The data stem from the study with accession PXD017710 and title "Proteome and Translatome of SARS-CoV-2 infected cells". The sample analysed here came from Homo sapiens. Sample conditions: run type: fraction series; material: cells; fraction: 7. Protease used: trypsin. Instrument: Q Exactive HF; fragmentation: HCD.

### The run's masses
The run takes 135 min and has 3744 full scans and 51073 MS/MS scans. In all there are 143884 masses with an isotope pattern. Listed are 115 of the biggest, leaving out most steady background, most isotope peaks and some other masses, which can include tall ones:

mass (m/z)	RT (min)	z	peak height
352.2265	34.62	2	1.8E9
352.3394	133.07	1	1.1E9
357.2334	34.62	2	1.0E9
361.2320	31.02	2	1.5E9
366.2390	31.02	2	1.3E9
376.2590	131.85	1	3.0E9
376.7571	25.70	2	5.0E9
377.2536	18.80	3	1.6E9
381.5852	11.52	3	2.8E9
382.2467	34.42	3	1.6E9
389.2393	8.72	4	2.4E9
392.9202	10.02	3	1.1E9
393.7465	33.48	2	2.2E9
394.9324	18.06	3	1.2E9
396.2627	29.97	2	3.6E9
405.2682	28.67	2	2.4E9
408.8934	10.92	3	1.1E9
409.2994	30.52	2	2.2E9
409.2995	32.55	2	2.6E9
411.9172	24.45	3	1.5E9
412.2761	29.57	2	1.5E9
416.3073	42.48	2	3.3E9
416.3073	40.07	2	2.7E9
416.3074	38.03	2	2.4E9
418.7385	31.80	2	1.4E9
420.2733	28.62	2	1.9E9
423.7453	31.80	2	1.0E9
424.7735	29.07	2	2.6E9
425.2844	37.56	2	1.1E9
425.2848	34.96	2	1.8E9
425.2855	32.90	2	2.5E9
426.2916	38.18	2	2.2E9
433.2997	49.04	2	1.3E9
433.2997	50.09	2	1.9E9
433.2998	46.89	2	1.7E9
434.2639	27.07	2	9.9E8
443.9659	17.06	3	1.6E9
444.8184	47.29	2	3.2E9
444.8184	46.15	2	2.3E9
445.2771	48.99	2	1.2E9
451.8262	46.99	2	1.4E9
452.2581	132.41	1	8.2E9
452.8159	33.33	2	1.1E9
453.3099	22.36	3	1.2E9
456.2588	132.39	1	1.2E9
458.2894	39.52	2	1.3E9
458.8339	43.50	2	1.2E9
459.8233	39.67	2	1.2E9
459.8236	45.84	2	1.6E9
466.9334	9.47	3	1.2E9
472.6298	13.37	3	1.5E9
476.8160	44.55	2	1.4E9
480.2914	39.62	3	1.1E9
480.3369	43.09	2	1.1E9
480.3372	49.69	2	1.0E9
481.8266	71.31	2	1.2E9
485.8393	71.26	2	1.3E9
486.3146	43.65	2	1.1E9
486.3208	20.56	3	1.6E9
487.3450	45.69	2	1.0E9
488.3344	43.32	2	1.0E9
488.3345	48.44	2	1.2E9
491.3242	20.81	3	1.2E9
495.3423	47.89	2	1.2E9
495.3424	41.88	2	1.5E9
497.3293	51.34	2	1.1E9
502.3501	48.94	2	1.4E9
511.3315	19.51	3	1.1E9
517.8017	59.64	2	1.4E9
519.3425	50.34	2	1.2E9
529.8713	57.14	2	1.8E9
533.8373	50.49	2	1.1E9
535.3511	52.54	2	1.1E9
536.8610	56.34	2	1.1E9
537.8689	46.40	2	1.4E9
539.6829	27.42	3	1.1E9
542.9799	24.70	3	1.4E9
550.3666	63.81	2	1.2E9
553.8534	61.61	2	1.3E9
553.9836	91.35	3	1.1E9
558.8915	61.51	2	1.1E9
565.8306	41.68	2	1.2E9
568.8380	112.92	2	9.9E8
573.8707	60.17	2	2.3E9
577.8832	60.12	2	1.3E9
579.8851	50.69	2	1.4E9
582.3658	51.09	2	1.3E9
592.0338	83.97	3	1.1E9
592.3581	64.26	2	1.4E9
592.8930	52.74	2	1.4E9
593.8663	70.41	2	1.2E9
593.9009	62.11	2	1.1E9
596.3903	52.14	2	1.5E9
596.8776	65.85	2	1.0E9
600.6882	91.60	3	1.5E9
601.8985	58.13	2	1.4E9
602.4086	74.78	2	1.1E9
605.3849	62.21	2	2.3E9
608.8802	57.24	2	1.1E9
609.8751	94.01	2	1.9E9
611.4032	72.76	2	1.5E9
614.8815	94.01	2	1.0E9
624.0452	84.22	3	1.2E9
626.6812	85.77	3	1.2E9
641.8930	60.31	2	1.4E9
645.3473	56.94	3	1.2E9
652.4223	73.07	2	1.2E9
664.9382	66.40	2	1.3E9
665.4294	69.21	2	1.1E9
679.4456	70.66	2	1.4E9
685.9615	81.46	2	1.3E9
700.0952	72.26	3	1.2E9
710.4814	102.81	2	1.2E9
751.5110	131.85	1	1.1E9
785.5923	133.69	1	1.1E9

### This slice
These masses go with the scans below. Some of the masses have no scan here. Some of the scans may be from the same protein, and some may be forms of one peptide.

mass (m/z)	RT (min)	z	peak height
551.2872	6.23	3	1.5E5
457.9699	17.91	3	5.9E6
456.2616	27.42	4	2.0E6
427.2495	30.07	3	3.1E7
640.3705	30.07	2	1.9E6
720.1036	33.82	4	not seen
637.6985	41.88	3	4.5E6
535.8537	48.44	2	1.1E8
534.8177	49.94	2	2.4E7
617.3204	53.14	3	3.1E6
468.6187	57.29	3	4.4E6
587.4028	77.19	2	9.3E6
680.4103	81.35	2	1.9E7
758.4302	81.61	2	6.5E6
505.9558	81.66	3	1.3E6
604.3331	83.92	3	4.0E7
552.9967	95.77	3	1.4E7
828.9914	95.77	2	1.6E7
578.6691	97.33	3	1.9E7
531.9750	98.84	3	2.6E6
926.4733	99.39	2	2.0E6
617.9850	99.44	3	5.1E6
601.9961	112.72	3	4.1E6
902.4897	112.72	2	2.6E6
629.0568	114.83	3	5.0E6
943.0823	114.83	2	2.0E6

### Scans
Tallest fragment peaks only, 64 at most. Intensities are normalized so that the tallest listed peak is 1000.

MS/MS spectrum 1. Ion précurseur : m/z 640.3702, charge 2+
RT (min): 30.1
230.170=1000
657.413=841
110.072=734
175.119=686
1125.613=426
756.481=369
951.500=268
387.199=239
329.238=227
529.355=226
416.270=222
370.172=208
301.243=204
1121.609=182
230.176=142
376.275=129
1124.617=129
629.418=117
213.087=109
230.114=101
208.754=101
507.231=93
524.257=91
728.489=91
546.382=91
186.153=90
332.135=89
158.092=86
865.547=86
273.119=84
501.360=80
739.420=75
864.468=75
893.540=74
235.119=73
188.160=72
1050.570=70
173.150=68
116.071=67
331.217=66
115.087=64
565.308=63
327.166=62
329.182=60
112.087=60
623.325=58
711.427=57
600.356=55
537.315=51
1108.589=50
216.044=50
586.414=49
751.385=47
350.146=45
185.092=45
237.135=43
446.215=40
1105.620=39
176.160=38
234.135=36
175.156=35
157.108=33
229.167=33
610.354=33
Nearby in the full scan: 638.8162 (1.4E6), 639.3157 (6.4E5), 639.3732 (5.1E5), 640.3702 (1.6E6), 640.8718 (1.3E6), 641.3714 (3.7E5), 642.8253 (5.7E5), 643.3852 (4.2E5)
Proposed sequence: (tmt)-VSLQVHPDR
Est. probability: 0.99
From: DnaJ homolog subfamily C member 9 (DNAJC9, Q8WXX5)
Ion assignments:
mz,ion
110.072,imm. H
112.087,imm. R-NH3
157.108,y1-H2O
158.092,y1-NH3
175.119,y1
185.092,internal-PD-CO
213.087,internal-PD
230.170,whole tag
235.119,internal-HP
237.135,internal-VH
273.119,y2-NH3
301.243,a1
329.182,internal-SLQ
329.238,b1
350.146,internal-HPD
370.172,y3-NH3
387.199,y3
416.270,b2
501.360,a3
507.231,y4-NH3
524.257,y4
529.355,b3
623.325,y5
629.418,a4
657.413,b4
728.489,a5
751.385,y6
756.481,b5
864.468,y7
865.547,a6
893.540,b6
951.500,y8
1105.620,b8

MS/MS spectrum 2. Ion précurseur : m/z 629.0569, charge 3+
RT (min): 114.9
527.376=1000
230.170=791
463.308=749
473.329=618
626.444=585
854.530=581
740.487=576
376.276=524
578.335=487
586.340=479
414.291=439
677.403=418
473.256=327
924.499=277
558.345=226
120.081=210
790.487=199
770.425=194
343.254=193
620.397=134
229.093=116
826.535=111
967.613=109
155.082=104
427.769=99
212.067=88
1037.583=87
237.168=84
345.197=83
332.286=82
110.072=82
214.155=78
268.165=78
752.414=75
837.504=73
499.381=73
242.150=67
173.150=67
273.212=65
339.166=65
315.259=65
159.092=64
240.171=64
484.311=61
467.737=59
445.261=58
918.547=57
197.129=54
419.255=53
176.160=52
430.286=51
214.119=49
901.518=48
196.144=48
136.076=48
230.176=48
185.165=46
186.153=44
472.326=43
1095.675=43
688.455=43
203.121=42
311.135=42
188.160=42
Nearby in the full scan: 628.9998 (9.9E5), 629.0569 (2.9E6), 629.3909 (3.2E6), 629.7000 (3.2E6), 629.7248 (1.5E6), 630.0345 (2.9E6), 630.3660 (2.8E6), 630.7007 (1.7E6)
Proposed sequence: (tmt)-LALVNNLQIVDSK(tmt)
Est. probability: 0.99
From: RAB11-binding protein RELCH (RELCH, Q9P260)
Ion assignments:
mz,ion
214.119,internal-VN
214.155,internal-LQ-CO
229.093,internal-NN
230.170,whole tag
242.150,internal-LQ
315.259,a1
343.254,b1
376.276,y1
414.291,b2
463.308,y2
499.381,a3
527.376,b3
578.335,y3
626.444,b4
677.403,y4
740.487,b5
790.487,y5
826.535,a6
837.504,b6-NH3
854.530,b6
901.518,y6-NH3
918.547,y6
967.613,b7
1095.675,b8

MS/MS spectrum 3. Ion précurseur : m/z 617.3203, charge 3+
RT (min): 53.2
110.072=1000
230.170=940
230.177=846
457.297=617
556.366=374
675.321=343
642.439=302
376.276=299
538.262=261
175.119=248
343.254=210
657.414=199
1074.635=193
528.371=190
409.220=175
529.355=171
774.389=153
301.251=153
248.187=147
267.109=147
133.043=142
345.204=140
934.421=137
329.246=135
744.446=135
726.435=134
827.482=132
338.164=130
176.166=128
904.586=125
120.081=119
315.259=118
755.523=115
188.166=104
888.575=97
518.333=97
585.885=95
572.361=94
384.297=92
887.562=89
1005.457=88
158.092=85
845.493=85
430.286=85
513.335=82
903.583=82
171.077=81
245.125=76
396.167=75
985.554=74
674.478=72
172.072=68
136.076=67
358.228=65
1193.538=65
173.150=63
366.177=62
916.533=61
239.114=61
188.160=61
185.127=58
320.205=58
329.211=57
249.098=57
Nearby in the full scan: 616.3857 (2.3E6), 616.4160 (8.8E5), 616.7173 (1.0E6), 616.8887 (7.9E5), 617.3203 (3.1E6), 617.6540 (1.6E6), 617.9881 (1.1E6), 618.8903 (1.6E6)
Proposed sequence: (tmt)-INVTSTAC(cam)VHEFSR
Est. probability: 0.99
From: RAB11-binding protein RELCH (RELCH, Q9P260)
Ion assignments:
mz,ion
110.072,imm. H
120.081,imm. F
133.043,imm. C(cam)
158.092,y1-NH3
175.119,y1
230.170,whole tag
239.114,internal-HE-CO
245.125,y2-NH3
249.098,internal-HE-H2O
267.109,internal-HE
315.259,a1
338.164,y5(2+)
343.254,b1
366.177,internal-VHE
409.220,y3
457.297,b2
528.371,a3
538.262,y4
556.366,b3
657.414,b4
675.321,y5
726.435,b5-H2O
744.446,b5
774.389,y6
827.482,b6-H2O
845.493,b6
916.533,b7
934.421,y7
1005.457,y8
1193.538,y10

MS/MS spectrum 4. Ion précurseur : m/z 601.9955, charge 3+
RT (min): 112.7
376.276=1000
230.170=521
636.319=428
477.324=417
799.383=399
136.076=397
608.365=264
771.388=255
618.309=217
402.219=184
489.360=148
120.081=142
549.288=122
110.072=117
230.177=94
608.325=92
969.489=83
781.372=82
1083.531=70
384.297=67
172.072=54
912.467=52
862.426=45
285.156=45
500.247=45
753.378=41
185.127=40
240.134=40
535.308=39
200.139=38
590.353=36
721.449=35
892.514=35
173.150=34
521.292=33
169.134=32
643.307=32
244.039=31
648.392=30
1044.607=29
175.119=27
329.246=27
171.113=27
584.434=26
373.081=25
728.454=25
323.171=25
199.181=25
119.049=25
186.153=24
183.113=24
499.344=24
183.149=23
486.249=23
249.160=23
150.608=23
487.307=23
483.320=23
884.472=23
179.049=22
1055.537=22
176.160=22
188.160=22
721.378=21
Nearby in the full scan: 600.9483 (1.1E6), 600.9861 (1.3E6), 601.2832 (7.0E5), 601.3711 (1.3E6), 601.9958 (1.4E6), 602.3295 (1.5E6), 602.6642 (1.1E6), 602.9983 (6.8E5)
Proposed sequence: (tmt)-GDFSYIGNLMTK(tmt)
Est. probability: 0.99
From: Condensin complex subunit 3 (NCAPG, Q9BPX3)
Ion assignments:
mz,ion
120.081,imm. F
136.076,imm. Y
171.113,internal-IG
172.072,internal-GN
230.170,whole tag
285.156,internal-IGN
376.276,y1
402.219,b2
477.324,y2
521.292,a3
549.288,b3
590.353,y3-H2O
608.325,a4
608.365,y3
618.309,b4-H2O
636.319,b4
721.449,y4
771.388,a5
781.372,b5-H2O
799.383,b5
884.472,a6
892.514,y6
912.467,b6
969.489,b7
1055.537,a8
1083.531,b8

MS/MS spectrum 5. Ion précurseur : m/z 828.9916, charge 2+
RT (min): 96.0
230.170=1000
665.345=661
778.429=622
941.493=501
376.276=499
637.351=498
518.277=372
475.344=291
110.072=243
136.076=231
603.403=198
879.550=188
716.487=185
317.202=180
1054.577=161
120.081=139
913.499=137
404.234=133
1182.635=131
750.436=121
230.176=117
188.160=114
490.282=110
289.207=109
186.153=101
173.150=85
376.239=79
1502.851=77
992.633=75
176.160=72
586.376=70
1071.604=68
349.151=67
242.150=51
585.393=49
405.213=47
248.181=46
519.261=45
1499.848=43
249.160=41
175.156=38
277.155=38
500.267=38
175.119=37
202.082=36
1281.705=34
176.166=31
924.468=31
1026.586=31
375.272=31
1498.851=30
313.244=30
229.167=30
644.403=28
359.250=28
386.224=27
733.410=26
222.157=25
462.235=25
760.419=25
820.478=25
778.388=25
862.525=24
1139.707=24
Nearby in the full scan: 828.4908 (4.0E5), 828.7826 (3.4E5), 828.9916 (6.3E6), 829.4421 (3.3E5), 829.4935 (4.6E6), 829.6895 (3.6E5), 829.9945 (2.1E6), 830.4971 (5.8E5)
Proposed sequence: (tmt)-SSNFLYLQVK(tmt)
Est. probability: 0.99
From: Protein HTATIP2 (HTATIP2, Q9BUP3)
Ion assignments:
mz,ion
120.081,imm. F
136.076,imm. Y
202.082,internal-SN
230.170,whole tag
242.150,internal-LQ
249.160,internal-LY-CO
277.155,internal-LY
289.207,a1
317.202,b1
349.151,internal-SNF
359.250,y1-NH3
376.239,a2
376.276,y1
386.224,b2-H2O
404.234,b2
405.213,internal-YLQ
462.235,internal-SNFL
475.344,y2
490.282,a3
500.267,b3-H2O
518.277,b3
585.393,y3-H2O
586.376,y3-NH3
603.403,y3
637.351,a4
665.345,b4
716.487,y4
750.436,a5
760.419,b5-H2O
778.429,b5
820.478,precursor-NH3(2+)
862.525,y5-NH3
879.550,y5
913.499,a6
924.468,b6-NH3
941.493,b6
992.633,y6
1026.586,a7
1054.577,b7
1139.707,y7
1182.635,b8
1281.705,b9

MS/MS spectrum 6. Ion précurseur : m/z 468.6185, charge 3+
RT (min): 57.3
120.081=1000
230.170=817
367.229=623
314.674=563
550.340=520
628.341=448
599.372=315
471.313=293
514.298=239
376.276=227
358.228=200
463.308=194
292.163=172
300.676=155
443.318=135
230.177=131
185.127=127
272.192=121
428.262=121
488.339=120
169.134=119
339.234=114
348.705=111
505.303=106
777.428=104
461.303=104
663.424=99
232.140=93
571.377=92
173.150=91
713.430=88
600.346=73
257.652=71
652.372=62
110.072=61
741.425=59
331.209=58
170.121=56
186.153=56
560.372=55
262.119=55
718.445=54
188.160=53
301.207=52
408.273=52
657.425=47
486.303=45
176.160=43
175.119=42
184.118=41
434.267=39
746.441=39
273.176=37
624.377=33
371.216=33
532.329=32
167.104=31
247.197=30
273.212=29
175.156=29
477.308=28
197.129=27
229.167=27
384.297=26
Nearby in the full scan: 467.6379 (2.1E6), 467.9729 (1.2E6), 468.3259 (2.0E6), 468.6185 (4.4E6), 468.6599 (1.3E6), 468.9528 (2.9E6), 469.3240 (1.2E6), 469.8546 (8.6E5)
Proposed sequence: (tmt)-HFNLLSSK(tmt)
Est. probability: 0.99
From: Protein HTATIP2 (HTATIP2, Q9BUP3)
Ion assignments:
mz,ion
110.072,imm. H
120.081,imm. F
184.118,b1(2+)
230.170,whole tag
257.652,b2(2+)
262.119,internal-FN
314.674,b3(2+)
339.234,a1
367.229,b1
371.216,b4(2+)
376.276,y1
463.308,y2
486.303,a2
514.298,b2
532.329,y3-H2O
550.340,y3
600.346,a3
628.341,b3
663.424,y4
713.430,a4
741.425,b4

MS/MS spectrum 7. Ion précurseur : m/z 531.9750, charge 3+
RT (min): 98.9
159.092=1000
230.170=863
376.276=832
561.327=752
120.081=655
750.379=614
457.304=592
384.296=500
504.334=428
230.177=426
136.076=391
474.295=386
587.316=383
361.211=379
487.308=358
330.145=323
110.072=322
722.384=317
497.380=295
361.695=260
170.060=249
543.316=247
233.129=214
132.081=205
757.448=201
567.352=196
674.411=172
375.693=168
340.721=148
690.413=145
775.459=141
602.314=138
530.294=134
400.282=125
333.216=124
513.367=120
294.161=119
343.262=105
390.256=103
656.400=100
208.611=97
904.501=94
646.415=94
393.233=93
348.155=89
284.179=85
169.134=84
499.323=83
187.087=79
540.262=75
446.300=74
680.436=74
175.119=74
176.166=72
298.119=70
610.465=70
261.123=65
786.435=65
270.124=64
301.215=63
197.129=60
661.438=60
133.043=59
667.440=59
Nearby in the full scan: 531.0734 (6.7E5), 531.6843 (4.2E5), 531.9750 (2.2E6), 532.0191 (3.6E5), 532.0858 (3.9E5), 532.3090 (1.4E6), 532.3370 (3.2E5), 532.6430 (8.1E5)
Proposed sequence: (tmt)-MISITEWQK(tmt)
Est. probability: 0.99
From: Vesicle transport protein GOT1A (GOLT1A, Q6ZVE7)
Ion assignments:
mz,ion
159.092,imm. W
230.170,whole tag
333.216,a1
361.211,b1
376.276,y1
446.300,a2
474.295,b2
487.308,y2-NH3
504.334,y2
543.316,b3-H2O
561.327,b3
646.415,a4
656.400,b4-H2O
674.411,b4
690.413,y3
757.448,b5-H2O
775.459,b5
904.501,b6

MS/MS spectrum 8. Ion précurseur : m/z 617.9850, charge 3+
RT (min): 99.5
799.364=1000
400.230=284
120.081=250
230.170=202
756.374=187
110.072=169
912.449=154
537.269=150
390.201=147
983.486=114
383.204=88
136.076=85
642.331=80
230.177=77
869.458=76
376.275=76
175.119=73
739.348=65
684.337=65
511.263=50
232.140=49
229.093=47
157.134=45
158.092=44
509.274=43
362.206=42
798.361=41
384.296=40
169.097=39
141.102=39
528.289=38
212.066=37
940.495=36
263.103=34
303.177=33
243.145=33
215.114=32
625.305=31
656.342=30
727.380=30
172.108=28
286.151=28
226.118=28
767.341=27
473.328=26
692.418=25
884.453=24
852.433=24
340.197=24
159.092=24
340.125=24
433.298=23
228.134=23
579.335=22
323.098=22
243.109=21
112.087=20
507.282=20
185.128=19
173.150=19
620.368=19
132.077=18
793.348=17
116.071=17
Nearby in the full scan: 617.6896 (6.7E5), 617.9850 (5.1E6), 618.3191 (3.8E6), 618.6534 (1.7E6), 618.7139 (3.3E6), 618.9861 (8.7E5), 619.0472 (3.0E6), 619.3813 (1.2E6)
Proposed sequence: (tmt)-C(cam)FFDIAINNQPAGR
Est. probability: 0.99
From: Peptidyl-prolyl cis-trans isomerase G (PPIG, Q13427)
Ion assignments:
mz,ion
112.087,imm. R-NH3
120.081,imm. F
141.102,internal-PA-CO
157.134,internal-IA-CO
158.092,y1-NH3
169.097,internal-PA
175.119,y1
185.128,internal-IA
215.114,y2-NH3
226.118,internal-QP
228.134,internal-IN
229.093,internal-NN
230.170,whole tag
232.140,y2
243.109,internal-NQ
263.103,internal-FD
286.151,y3-NH3
303.177,y3
362.206,a1
383.204,y4-NH3
390.201,b1
400.230,y4
509.274,a2
511.263,y5-NH3
528.289,y5
537.269,b2
625.305,y6-NH3
642.331,y6
656.342,a3
684.337,b3
739.348,y7-NH3
756.374,y7
799.364,b4
852.433,y8-NH3
869.458,y8
884.453,a5
912.449,b5
940.495,y9
983.486,b6

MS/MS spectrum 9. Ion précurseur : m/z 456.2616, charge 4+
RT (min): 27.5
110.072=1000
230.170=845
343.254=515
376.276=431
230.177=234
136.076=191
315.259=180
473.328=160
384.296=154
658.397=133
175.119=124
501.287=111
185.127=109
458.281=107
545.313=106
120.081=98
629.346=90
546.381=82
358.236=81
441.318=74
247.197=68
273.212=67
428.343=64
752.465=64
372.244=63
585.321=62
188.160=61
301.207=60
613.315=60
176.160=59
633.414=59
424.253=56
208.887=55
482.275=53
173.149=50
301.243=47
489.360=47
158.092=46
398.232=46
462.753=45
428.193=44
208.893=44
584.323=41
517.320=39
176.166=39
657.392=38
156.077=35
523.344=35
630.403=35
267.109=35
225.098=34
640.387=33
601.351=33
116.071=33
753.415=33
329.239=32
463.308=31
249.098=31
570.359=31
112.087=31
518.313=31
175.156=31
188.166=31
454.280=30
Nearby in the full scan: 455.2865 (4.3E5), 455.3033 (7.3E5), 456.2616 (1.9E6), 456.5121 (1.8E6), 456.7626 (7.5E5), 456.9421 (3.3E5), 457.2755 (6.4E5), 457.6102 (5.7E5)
Proposed sequence: (tmt)-VESLHEQHSGLK(tmt)
Est. probability: 0.99
From: Tyrosine-protein phosphatase non-receptor type 3 (PTPN3, P26045)
Ion assignments:
mz,ion
110.072,imm. H
230.170,whole tag
301.243,a1
329.239,b1
376.276,y1
398.232,b5(2+)
458.281,b2
462.753,b6(2+)
489.360,y2
517.320,a3
545.313,b3
546.381,y3
630.403,a4
633.414,y4
640.387,b4-H2O
658.397,b4
752.465,y5-H2O

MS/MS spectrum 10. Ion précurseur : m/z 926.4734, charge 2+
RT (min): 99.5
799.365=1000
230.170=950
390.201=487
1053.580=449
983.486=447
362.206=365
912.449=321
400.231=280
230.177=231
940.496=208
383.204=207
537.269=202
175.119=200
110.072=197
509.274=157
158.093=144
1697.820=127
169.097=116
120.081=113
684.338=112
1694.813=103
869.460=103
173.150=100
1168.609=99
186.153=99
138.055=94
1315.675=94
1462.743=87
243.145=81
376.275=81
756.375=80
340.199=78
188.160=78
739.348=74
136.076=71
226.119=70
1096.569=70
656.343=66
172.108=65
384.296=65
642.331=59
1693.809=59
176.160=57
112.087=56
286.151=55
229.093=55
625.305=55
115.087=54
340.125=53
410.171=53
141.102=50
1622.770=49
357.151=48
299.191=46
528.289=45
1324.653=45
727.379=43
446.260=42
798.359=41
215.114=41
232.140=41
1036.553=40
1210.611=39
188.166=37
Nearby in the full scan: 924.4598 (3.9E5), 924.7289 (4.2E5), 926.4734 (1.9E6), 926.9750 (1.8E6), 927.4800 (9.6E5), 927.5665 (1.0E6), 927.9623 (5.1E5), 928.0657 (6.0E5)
The same neutral mass as scan 8, at another charge and at about the same time. The peaks in common include that scan's y1, y2, y4, y5, y6, y7, y8 and y9.
Proposed sequence: (tmt)-C(cam)FFDIAINNQPAGR
Est. probability: 0.99
From: Peptidyl-prolyl cis-trans isomerase G (PPIG, Q13427)
Ion assignments:
mz,ion
112.087,imm. R-NH3
120.081,imm. F
141.102,internal-PA-CO
158.093,y1-NH3
169.097,internal-PA
175.119,y1
215.114,y2-NH3
226.119,internal-QP
229.093,internal-NN
230.170,whole tag
232.140,y2
286.151,y3-NH3
357.151,internal-NNQ
362.206,a1
383.204,y4-NH3
390.201,b1
400.231,y4
410.171,internal-FFD
509.274,a2
528.289,y5
537.269,b2
625.305,y6-NH3
642.331,y6
656.343,a3
684.338,b3
739.348,y7-NH3
756.375,y7
799.365,b4
869.460,y8
912.449,b5
940.496,y9
983.486,b6
1036.553,y10-NH3
1053.580,y10
1096.569,b7
1168.609,y11
1210.611,b8
1315.675,y12
1324.653,b9
1462.743,y13

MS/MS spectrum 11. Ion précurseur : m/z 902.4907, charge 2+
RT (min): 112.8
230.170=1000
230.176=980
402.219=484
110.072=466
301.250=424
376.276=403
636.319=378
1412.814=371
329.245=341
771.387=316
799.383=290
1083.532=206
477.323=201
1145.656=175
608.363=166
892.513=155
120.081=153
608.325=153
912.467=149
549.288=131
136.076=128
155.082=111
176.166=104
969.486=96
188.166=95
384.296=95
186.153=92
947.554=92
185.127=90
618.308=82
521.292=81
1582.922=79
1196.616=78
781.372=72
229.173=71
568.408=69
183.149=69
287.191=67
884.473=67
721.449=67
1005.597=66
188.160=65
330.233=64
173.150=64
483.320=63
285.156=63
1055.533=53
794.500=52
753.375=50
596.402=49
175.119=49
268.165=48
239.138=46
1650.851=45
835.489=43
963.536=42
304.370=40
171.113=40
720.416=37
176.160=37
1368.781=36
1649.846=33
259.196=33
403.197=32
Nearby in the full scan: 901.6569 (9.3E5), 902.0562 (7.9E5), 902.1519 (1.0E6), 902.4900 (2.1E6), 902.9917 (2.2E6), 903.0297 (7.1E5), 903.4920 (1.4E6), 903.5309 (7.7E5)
The same neutral mass as scan 4, at another charge and at about the same time. Recurring here: that scan's b6, b7, b8, y1, y2, y3, y4 and y6.
Proposed sequence: (tmt)-GDFSYIGNLMTK(tmt)
Est. probability: 0.99
From: Condensin complex subunit 3 (NCAPG, Q9BPX3)
Ion assignments:
mz,ion
120.081,imm. F
136.076,imm. Y
230.170,whole tag
259.196,a1
285.156,internal-IGN
287.191,b1
376.276,y1
402.219,b2
477.323,y2
521.292,a3
549.288,b3
608.325,a4
608.363,y3
618.308,b4-H2O
636.319,b4
721.449,y4
771.387,a5
781.372,b5-H2O
799.383,b5
835.489,y5
884.473,a6
892.513,y6
912.467,b6
969.486,b7
1005.597,y7
1055.533,a8
1083.532,b8
1196.616,b9

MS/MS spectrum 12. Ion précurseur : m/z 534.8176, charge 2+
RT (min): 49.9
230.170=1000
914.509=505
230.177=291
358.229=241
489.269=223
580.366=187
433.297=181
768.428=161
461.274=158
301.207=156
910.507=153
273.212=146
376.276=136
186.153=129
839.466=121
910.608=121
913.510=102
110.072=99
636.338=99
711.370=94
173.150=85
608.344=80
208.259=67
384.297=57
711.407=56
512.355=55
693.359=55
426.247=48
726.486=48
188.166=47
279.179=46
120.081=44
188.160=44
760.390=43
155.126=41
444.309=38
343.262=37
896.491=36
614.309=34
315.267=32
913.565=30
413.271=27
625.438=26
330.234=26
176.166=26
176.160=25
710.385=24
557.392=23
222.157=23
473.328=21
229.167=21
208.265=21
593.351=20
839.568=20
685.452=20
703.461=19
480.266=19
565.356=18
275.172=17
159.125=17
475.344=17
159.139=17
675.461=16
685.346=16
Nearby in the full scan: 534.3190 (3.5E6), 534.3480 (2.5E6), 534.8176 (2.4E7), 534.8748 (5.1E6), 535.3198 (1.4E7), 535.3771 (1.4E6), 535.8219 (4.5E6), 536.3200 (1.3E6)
Proposed sequence: no reliable match

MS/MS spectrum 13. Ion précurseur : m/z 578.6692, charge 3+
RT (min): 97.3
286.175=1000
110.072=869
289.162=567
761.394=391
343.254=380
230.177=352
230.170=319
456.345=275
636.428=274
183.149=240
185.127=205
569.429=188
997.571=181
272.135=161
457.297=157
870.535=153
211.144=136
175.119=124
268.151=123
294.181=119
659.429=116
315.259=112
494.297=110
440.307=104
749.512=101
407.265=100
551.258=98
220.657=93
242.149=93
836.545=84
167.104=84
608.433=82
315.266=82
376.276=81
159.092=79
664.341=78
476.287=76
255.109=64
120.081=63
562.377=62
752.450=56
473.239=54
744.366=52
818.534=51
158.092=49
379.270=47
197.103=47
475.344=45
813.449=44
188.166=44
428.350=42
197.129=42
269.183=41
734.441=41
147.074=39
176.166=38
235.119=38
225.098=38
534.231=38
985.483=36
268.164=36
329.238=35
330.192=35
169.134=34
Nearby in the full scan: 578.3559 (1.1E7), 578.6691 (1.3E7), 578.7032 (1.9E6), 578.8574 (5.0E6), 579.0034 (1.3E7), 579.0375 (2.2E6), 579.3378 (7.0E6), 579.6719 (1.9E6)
Proposed sequence: (tmt)-LPPVLSHPIFDNR
Est. probability: 0.99
From: Transcription factor p65 (RELA, Q04206)
Ion assignments:
mz,ion
110.072,imm. H
120.081,imm. F
158.092,y1-NH3
169.134,internal-PV-CO
175.119,y1
183.149,internal-PI-CO
197.103,internal-SH-CO
197.129,internal-PV
211.144,internal-PI
225.098,internal-SH
230.170,whole tag
235.119,internal-HP
272.135,y2-NH3
289.162,y2
294.181,internal-PPV
315.259,a1
343.254,b1
407.265,internal-PPVL
440.307,b2
473.239,internal-PIFD
494.297,internal-PPVLS
534.231,y4-NH3
551.258,y4
608.433,a4
636.428,b4
664.341,y5
744.366,y6-NH3
749.512,b5
761.394,y6
818.534,b6-H2O
836.545,b6
985.483,y8

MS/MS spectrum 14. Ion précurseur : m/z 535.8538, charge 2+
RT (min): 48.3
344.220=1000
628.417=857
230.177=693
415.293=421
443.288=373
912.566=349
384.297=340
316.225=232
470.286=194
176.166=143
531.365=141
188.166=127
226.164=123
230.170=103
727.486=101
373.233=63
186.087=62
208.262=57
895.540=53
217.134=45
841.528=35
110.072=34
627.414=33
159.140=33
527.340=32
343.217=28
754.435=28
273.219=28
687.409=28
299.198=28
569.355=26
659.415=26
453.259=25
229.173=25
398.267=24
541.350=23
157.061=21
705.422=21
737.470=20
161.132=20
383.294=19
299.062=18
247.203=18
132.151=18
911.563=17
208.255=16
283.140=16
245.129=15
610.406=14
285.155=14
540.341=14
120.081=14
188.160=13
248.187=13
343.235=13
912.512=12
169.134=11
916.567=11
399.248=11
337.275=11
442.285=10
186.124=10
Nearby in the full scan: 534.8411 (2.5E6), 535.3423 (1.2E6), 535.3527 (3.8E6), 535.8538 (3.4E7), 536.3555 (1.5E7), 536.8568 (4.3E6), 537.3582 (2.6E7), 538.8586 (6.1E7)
Proposed sequence: unassigned

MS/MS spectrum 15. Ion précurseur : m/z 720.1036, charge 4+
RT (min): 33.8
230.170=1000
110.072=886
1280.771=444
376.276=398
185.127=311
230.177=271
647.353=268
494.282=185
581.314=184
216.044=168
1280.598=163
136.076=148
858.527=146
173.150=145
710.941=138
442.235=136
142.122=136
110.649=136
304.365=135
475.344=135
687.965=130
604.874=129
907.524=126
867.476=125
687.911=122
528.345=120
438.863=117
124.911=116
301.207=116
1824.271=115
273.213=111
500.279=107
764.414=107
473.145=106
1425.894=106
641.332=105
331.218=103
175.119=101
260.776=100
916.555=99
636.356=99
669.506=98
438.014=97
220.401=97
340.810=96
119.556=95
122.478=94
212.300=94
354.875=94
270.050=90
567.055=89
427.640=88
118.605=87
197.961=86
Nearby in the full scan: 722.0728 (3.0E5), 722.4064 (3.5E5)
Proposed sequence: unidentified

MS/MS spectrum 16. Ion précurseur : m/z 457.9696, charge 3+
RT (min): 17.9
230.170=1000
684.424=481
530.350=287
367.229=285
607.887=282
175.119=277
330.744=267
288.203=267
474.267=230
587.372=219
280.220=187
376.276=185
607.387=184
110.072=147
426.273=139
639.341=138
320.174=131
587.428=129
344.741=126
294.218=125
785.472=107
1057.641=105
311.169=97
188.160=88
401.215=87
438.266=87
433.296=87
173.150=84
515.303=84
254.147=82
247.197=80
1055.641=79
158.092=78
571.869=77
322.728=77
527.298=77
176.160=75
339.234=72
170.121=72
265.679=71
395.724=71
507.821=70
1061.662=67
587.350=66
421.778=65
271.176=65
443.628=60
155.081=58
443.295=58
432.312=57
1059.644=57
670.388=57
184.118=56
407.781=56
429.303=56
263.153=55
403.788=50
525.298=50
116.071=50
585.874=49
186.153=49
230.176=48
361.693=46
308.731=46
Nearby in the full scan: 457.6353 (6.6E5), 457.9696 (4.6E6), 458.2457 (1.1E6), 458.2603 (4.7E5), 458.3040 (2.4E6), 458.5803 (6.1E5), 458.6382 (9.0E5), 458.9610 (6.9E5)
Proposed sequence: (tmt)-K(tmt)TPGPGK(tmt)
Est. probability: 0.99
From: Kanadaptin (SLC4A1AP, Q9BWU0)
Ion assignments:
mz,ion
230.170,whole tag
265.679,y3(2+)
294.218,b1(2+)
344.741,b2(2+)
376.276,y1
421.778,b4(2+)
433.296,y2
530.350,y3
587.372,y4
587.428,b1
684.424,y5
785.472,y6
Likely co-fragmented peptide: (tmt)-HASNM(ox)LGELR/3 at m/z 458.25, with y1 175.119, y2 288.203, b2 438.266, y4 474.267, b3 525.298, y5 587.350, b4 639.341

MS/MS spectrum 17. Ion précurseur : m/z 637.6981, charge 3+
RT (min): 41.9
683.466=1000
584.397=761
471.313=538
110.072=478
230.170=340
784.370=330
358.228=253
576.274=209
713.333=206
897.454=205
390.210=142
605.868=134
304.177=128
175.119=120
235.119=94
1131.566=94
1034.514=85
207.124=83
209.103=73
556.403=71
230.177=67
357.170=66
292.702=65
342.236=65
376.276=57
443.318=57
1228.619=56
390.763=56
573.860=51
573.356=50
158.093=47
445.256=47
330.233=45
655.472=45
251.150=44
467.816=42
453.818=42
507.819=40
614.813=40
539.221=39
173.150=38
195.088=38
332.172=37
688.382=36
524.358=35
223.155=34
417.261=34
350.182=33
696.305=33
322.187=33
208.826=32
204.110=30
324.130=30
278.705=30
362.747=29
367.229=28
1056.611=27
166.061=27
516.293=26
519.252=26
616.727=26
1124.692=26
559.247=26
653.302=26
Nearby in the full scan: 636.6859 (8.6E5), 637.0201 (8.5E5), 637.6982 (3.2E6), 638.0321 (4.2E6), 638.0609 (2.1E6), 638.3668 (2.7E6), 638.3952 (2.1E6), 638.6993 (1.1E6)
Proposed sequence: (tmt)-QLIVPPHLAHGESGAR
Est. probability: 0.99
From: Peptidyl-prolyl cis-trans isomerase FKBP10 (FKBP10, Q96AY3)
Ion assignments:
mz,ion
110.072,imm. H
158.093,y1-NH3
175.119,y1
195.088,internal-HG
207.124,internal-PH-CO
209.103,internal-AH
223.155,internal-HL-CO
230.170,whole tag
235.119,internal-PH
251.150,internal-HL
322.187,internal-HLA
324.130,internal-HGE
330.233,a1
332.172,internal-PPH
357.170,y7(2+)
358.228,b1
390.210,y4
443.318,a2
445.256,internal-PPHL
471.313,b2
507.819,b7(2+)
516.293,internal-PPHLA
519.252,y5
556.403,a3
559.247,y6-NH3
576.274,y6
584.397,b3
614.813,y12(2+)
655.472,a4
683.466,b4
696.305,y7-NH3
713.333,y7
784.370,y8
897.454,y9
1034.514,y10
1131.566,y11
1228.619,y12

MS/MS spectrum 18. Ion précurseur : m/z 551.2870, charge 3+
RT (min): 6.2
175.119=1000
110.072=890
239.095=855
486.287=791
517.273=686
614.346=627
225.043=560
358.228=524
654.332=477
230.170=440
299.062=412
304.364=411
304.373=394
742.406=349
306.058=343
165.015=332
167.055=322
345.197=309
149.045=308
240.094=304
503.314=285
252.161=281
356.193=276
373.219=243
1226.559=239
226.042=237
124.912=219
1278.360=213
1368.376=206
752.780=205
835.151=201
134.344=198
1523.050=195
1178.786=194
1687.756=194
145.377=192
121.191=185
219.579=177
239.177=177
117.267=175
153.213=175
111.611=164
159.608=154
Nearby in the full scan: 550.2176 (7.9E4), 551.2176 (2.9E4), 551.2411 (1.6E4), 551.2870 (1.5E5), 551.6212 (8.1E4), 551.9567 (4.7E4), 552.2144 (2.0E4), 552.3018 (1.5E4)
Proposed sequence: (tmt)-QQQQQQHGSPTR
Est. probability: 0.95
From: Protein FAM117B (FAM117B, Q6P1L5)
Ion assignments:
mz,ion
110.072,imm. H
175.119,y1
230.170,whole tag
356.193,y3-NH3
358.228,b1
373.219,y3
486.287,b2
517.273,y5
614.346,b3
654.332,y6
742.406,b4

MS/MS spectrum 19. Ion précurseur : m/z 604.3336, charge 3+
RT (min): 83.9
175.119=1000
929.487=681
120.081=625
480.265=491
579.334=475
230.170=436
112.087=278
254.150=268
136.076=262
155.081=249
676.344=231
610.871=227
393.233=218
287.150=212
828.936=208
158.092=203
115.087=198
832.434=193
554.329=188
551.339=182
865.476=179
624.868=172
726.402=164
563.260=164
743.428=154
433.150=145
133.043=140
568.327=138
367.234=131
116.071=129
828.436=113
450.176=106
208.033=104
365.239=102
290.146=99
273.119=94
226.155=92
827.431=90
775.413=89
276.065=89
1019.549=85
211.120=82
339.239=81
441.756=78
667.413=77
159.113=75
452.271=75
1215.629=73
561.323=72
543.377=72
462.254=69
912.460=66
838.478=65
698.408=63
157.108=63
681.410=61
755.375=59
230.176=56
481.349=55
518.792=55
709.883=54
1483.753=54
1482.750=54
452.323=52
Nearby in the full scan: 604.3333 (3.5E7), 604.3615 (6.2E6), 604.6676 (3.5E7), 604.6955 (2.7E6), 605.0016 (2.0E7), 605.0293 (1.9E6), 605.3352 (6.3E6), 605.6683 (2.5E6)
Proposed sequence: (tmt)-YSVFRPGVLLC(cam)DR
Est. probability: 0.99
From: Protein HTATIP2 (HTATIP2, Q9BUP3)
Ion assignments:
mz,ion
112.087,imm. R-NH3
120.081,imm. F
133.043,imm. C(cam)
136.076,imm. Y
155.081,internal-PG
157.108,y1-H2O
158.092,y1-NH3
175.119,y1
230.170,whole tag
254.150,internal-PGV
273.119,y2-NH3
276.065,internal-C(cam)D
290.146,y2
365.239,a1
367.234,internal-PGVL
393.233,b1
433.150,y3-NH3
441.756,b5(2+)
450.176,y3
452.271,a2
462.254,b2-H2O
480.265,b2
518.792,b7(2+)
551.339,a3
561.323,b3-H2O
563.260,y4
568.327,b8(2+)
579.334,b3
624.868,b9(2+)
676.344,y5
681.410,b10(2+)
698.408,a4
709.883,y12(2+)
726.402,b4
775.413,y6
832.434,y7
865.476,b5-NH3
912.460,y8-NH3
929.487,y8
1019.549,b7-NH3
1215.629,y10-NH3

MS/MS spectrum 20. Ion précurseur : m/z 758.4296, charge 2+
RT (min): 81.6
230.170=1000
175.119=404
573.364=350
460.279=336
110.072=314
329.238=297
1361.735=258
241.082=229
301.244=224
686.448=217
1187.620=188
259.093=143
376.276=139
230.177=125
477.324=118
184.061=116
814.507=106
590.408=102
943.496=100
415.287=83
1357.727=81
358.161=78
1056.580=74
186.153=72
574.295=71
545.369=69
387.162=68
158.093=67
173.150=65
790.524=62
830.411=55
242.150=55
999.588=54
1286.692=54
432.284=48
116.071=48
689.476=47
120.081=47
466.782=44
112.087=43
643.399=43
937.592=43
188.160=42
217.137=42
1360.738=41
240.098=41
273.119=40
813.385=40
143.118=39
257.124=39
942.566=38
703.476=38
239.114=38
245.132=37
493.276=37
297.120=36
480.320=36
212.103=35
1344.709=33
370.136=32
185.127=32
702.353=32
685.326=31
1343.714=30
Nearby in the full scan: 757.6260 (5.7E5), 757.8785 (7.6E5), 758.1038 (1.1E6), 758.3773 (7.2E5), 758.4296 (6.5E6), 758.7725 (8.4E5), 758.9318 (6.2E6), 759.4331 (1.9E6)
Proposed sequence: (tmt)-VMLLQQGLNDR
Est. probability: 0.99
From: Condensin complex subunit 3 (NCAPG, Q9BPX3)
Ion assignments:
mz,ion
112.087,imm. R-NH3
158.093,y1-NH3
175.119,y1
217.137,internal-ML-CO
230.170,whole tag
242.150,internal-LQ
245.132,internal-ML
257.124,internal-QQ
273.119,y2-NH3
301.244,a1
329.238,b1
387.162,y3-NH3
432.284,a2
460.279,b2
545.369,a3
573.364,b3
574.295,y5
685.326,y6-NH3
686.448,b4
702.353,y6
813.385,y7-NH3
814.507,b5
830.411,y7
942.566,b6
943.496,y8
999.588,b7
1056.580,y9
1187.620,y10

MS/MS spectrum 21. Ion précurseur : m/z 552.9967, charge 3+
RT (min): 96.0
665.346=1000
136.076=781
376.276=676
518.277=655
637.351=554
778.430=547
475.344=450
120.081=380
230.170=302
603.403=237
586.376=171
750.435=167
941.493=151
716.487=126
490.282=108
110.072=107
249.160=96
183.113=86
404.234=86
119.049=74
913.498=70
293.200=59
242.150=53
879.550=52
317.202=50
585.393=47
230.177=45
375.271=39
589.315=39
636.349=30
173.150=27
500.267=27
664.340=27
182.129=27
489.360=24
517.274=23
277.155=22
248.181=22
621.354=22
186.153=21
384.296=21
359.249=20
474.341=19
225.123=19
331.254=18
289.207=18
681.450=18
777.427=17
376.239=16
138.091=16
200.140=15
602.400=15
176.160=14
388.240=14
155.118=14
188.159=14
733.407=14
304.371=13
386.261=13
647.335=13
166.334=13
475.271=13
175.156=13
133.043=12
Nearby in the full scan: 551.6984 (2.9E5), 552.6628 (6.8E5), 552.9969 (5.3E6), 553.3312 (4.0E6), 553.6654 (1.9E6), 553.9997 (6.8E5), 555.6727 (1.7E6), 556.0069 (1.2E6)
The same neutral mass as scan 5, in a different charge state and at about the same time. Recurring here: that scan's b4, b5, b6, y1, y2, y3, y4 and y5.
Proposed sequence: (tmt)-SSNFLYLQVK(tmt)
Est. probability: 0.99
From: Protein HTATIP2 (HTATIP2, Q9BUP3)
Ion assignments:
mz,ion
120.081,imm. F
136.076,imm. Y
230.170,whole tag
242.150,internal-LQ
249.160,internal-LY-CO
277.155,internal-LY
289.207,a1
317.202,b1
359.249,y1-NH3
376.239,a2
376.276,y1
404.234,b2
475.344,y2
490.282,a3
500.267,b3-H2O
518.277,b3
585.393,y3-H2O
586.376,y3-NH3
603.403,y3
637.351,a4
647.335,b4-H2O
665.346,b4
716.487,y4
750.435,a5
778.430,b5
879.550,y5
913.498,a6
941.493,b6

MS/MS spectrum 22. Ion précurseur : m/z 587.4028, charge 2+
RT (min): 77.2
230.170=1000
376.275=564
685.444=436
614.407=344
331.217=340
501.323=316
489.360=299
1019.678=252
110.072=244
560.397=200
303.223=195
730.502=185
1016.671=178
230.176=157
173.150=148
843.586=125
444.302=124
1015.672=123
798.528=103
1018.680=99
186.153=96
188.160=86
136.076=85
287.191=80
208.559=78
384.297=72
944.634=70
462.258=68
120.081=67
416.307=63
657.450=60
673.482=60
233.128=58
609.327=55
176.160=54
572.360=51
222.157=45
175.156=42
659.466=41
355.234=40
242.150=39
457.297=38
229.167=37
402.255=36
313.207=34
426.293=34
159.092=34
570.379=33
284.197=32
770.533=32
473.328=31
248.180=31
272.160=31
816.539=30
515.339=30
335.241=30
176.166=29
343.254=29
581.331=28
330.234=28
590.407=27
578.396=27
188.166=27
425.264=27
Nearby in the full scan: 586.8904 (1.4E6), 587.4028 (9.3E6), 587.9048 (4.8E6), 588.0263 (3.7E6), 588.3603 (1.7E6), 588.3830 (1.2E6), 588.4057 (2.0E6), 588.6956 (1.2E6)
Proposed sequence: (tmt)-TLGLAIK(tmt)
Est. probability: 0.50
Close rivals: (tmt)-TLGIALK(tmt) (prob. 0.50)
From: Bis(monoacylglycero)phosphate synthase CLN5 (CLN5, O75503) (or a close relative)
Ion assignments under the best match:
mz,ion
230.170,whole tag
242.150,internal-GLA
284.197,internal-LGL
303.223,a1
331.217,b1
355.234,internal-LGLA
376.275,y1
416.307,a2
426.293,b2-H2O
444.302,b2
473.328,a3
489.360,y2
501.323,b3
560.397,y3
578.396,precursor-H2O(2+)
614.407,b4
657.450,a5
673.482,y4
685.444,b5
730.502,y5
770.533,a6
798.528,b6
843.586,y6

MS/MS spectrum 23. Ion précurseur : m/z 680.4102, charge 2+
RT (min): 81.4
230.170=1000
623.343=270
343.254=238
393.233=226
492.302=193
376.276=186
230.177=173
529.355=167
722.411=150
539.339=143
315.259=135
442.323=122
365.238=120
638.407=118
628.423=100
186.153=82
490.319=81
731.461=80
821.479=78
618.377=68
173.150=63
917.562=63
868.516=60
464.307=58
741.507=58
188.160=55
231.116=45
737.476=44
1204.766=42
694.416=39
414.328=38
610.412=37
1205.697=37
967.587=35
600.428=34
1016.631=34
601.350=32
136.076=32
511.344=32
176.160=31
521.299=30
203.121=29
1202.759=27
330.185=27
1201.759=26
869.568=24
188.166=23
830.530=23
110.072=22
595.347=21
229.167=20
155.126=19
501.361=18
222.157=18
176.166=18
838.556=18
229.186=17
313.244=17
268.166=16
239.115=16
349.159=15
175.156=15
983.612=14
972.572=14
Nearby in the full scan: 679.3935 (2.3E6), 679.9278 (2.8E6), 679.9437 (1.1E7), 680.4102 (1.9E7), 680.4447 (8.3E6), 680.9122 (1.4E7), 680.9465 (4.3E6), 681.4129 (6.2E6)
Proposed sequence: (tmt)-YVMVVYK(tmt)
Est. probability: 0.99
From: Condensin complex subunit 3 (NCAPG, Q9BPX3)
Ion assignments:
mz,ion
136.076,imm. Y
230.170,whole tag
330.185,internal-VMV
365.238,a1
376.276,y1
393.233,b1
464.307,a2
492.302,b2
539.339,y2
595.347,a3
623.343,b3
638.407,y3
694.416,a4
722.411,b4
737.476,y4
821.479,b5
868.516,y5
967.587,y6
Likely co-fragmented peptide: (tmt)-LVSVLQNK(tmt)/2 at m/z 679.94, with b2 442.323, y2 490.319, b3 529.355, y3 618.377, b4 628.423, y4 731.461, b5 741.507, y5 830.530, b6 869.568, y6 917.562, b7 983.612, y7 1016.631

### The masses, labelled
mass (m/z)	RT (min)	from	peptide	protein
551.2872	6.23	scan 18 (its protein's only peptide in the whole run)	(tmt)-QQQQQQHGSPTR	FAM117B (rests on one peptide)
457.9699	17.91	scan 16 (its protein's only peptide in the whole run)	(tmt)-K(tmt)TPGPGK(tmt)	SLC4A1AP (rests on one peptide)
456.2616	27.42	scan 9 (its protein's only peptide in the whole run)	(tmt)-VESLHEQHSGLK(tmt)	PTPN3 (rests on one peptide)
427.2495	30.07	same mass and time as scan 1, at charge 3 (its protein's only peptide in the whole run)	(tmt)-VSLQVHPDR	DNAJC9 (rests on one peptide)
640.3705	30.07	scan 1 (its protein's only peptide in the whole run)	(tmt)-VSLQVHPDR	DNAJC9 (rests on one peptide)
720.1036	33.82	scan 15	not assigned	-
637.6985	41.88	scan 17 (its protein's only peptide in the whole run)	(tmt)-QLIVPPHLAHGESGAR	FKBP10 (rests on one peptide)
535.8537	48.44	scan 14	not assigned	-
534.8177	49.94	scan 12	not assigned	-
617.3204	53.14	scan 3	(tmt)-INVTSTAC(cam)VHEFSR	RELCH
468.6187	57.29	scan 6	(tmt)-HFNLLSSK(tmt)	HTATIP2
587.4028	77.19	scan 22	(tmt)-TLGLAIK(tmt) (I or L uncertain)	CLN5 (or a close relative)
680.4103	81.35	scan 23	(tmt)-YVMVVYK(tmt)	NCAPG
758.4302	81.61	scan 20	(tmt)-VMLLQQGLNDR	NCAPG
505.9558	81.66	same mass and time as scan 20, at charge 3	(tmt)-VMLLQQGLNDR	NCAPG
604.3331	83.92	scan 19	(tmt)-YSVFRPGVLLC(cam)DR	HTATIP2
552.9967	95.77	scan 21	(tmt)-SSNFLYLQVK(tmt)	HTATIP2
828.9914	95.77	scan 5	(tmt)-SSNFLYLQVK(tmt)	HTATIP2
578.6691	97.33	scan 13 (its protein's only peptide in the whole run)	(tmt)-LPPVLSHPIFDNR	RELA (rests on one peptide)
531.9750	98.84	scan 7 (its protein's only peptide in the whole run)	(tmt)-MISITEWQK(tmt)	GOLT1A (rests on one peptide)
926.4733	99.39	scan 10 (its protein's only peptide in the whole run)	(tmt)-C(cam)FFDIAINNQPAGR	PPIG (rests on one peptide)
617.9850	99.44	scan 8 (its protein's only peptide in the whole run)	(tmt)-C(cam)FFDIAINNQPAGR	PPIG (rests on one peptide)
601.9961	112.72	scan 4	(tmt)-GDFSYIGNLMTK(tmt)	NCAPG
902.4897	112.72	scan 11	(tmt)-GDFSYIGNLMTK(tmt)	NCAPG
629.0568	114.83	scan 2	(tmt)-LALVNNLQIVDSK(tmt)	RELCH
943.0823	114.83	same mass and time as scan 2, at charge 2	(tmt)-LALVNNLQIVDSK(tmt)	RELCH

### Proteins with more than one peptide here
- Scans 2 and 3: 2 peptides of RAB11-binding protein RELCH (RELCH, Q9P260). These scans cover residues 847-860 and 1093-1105 of its 1216 residues.
- Scans 4, 11, 20 and 23: 3 peptides of Condensin complex subunit 3 (NCAPG, Q9BPX3). These scans cover residues 54-60, 247-257 and 387-398 of its 1015 residues.
- Scans 5, 6, 19 and 21: 3 peptides of Protein HTATIP2 (HTATIP2, Q9BUP3). These scans cover residues 126-133, 138-147 and 162-174 of its 242 residues.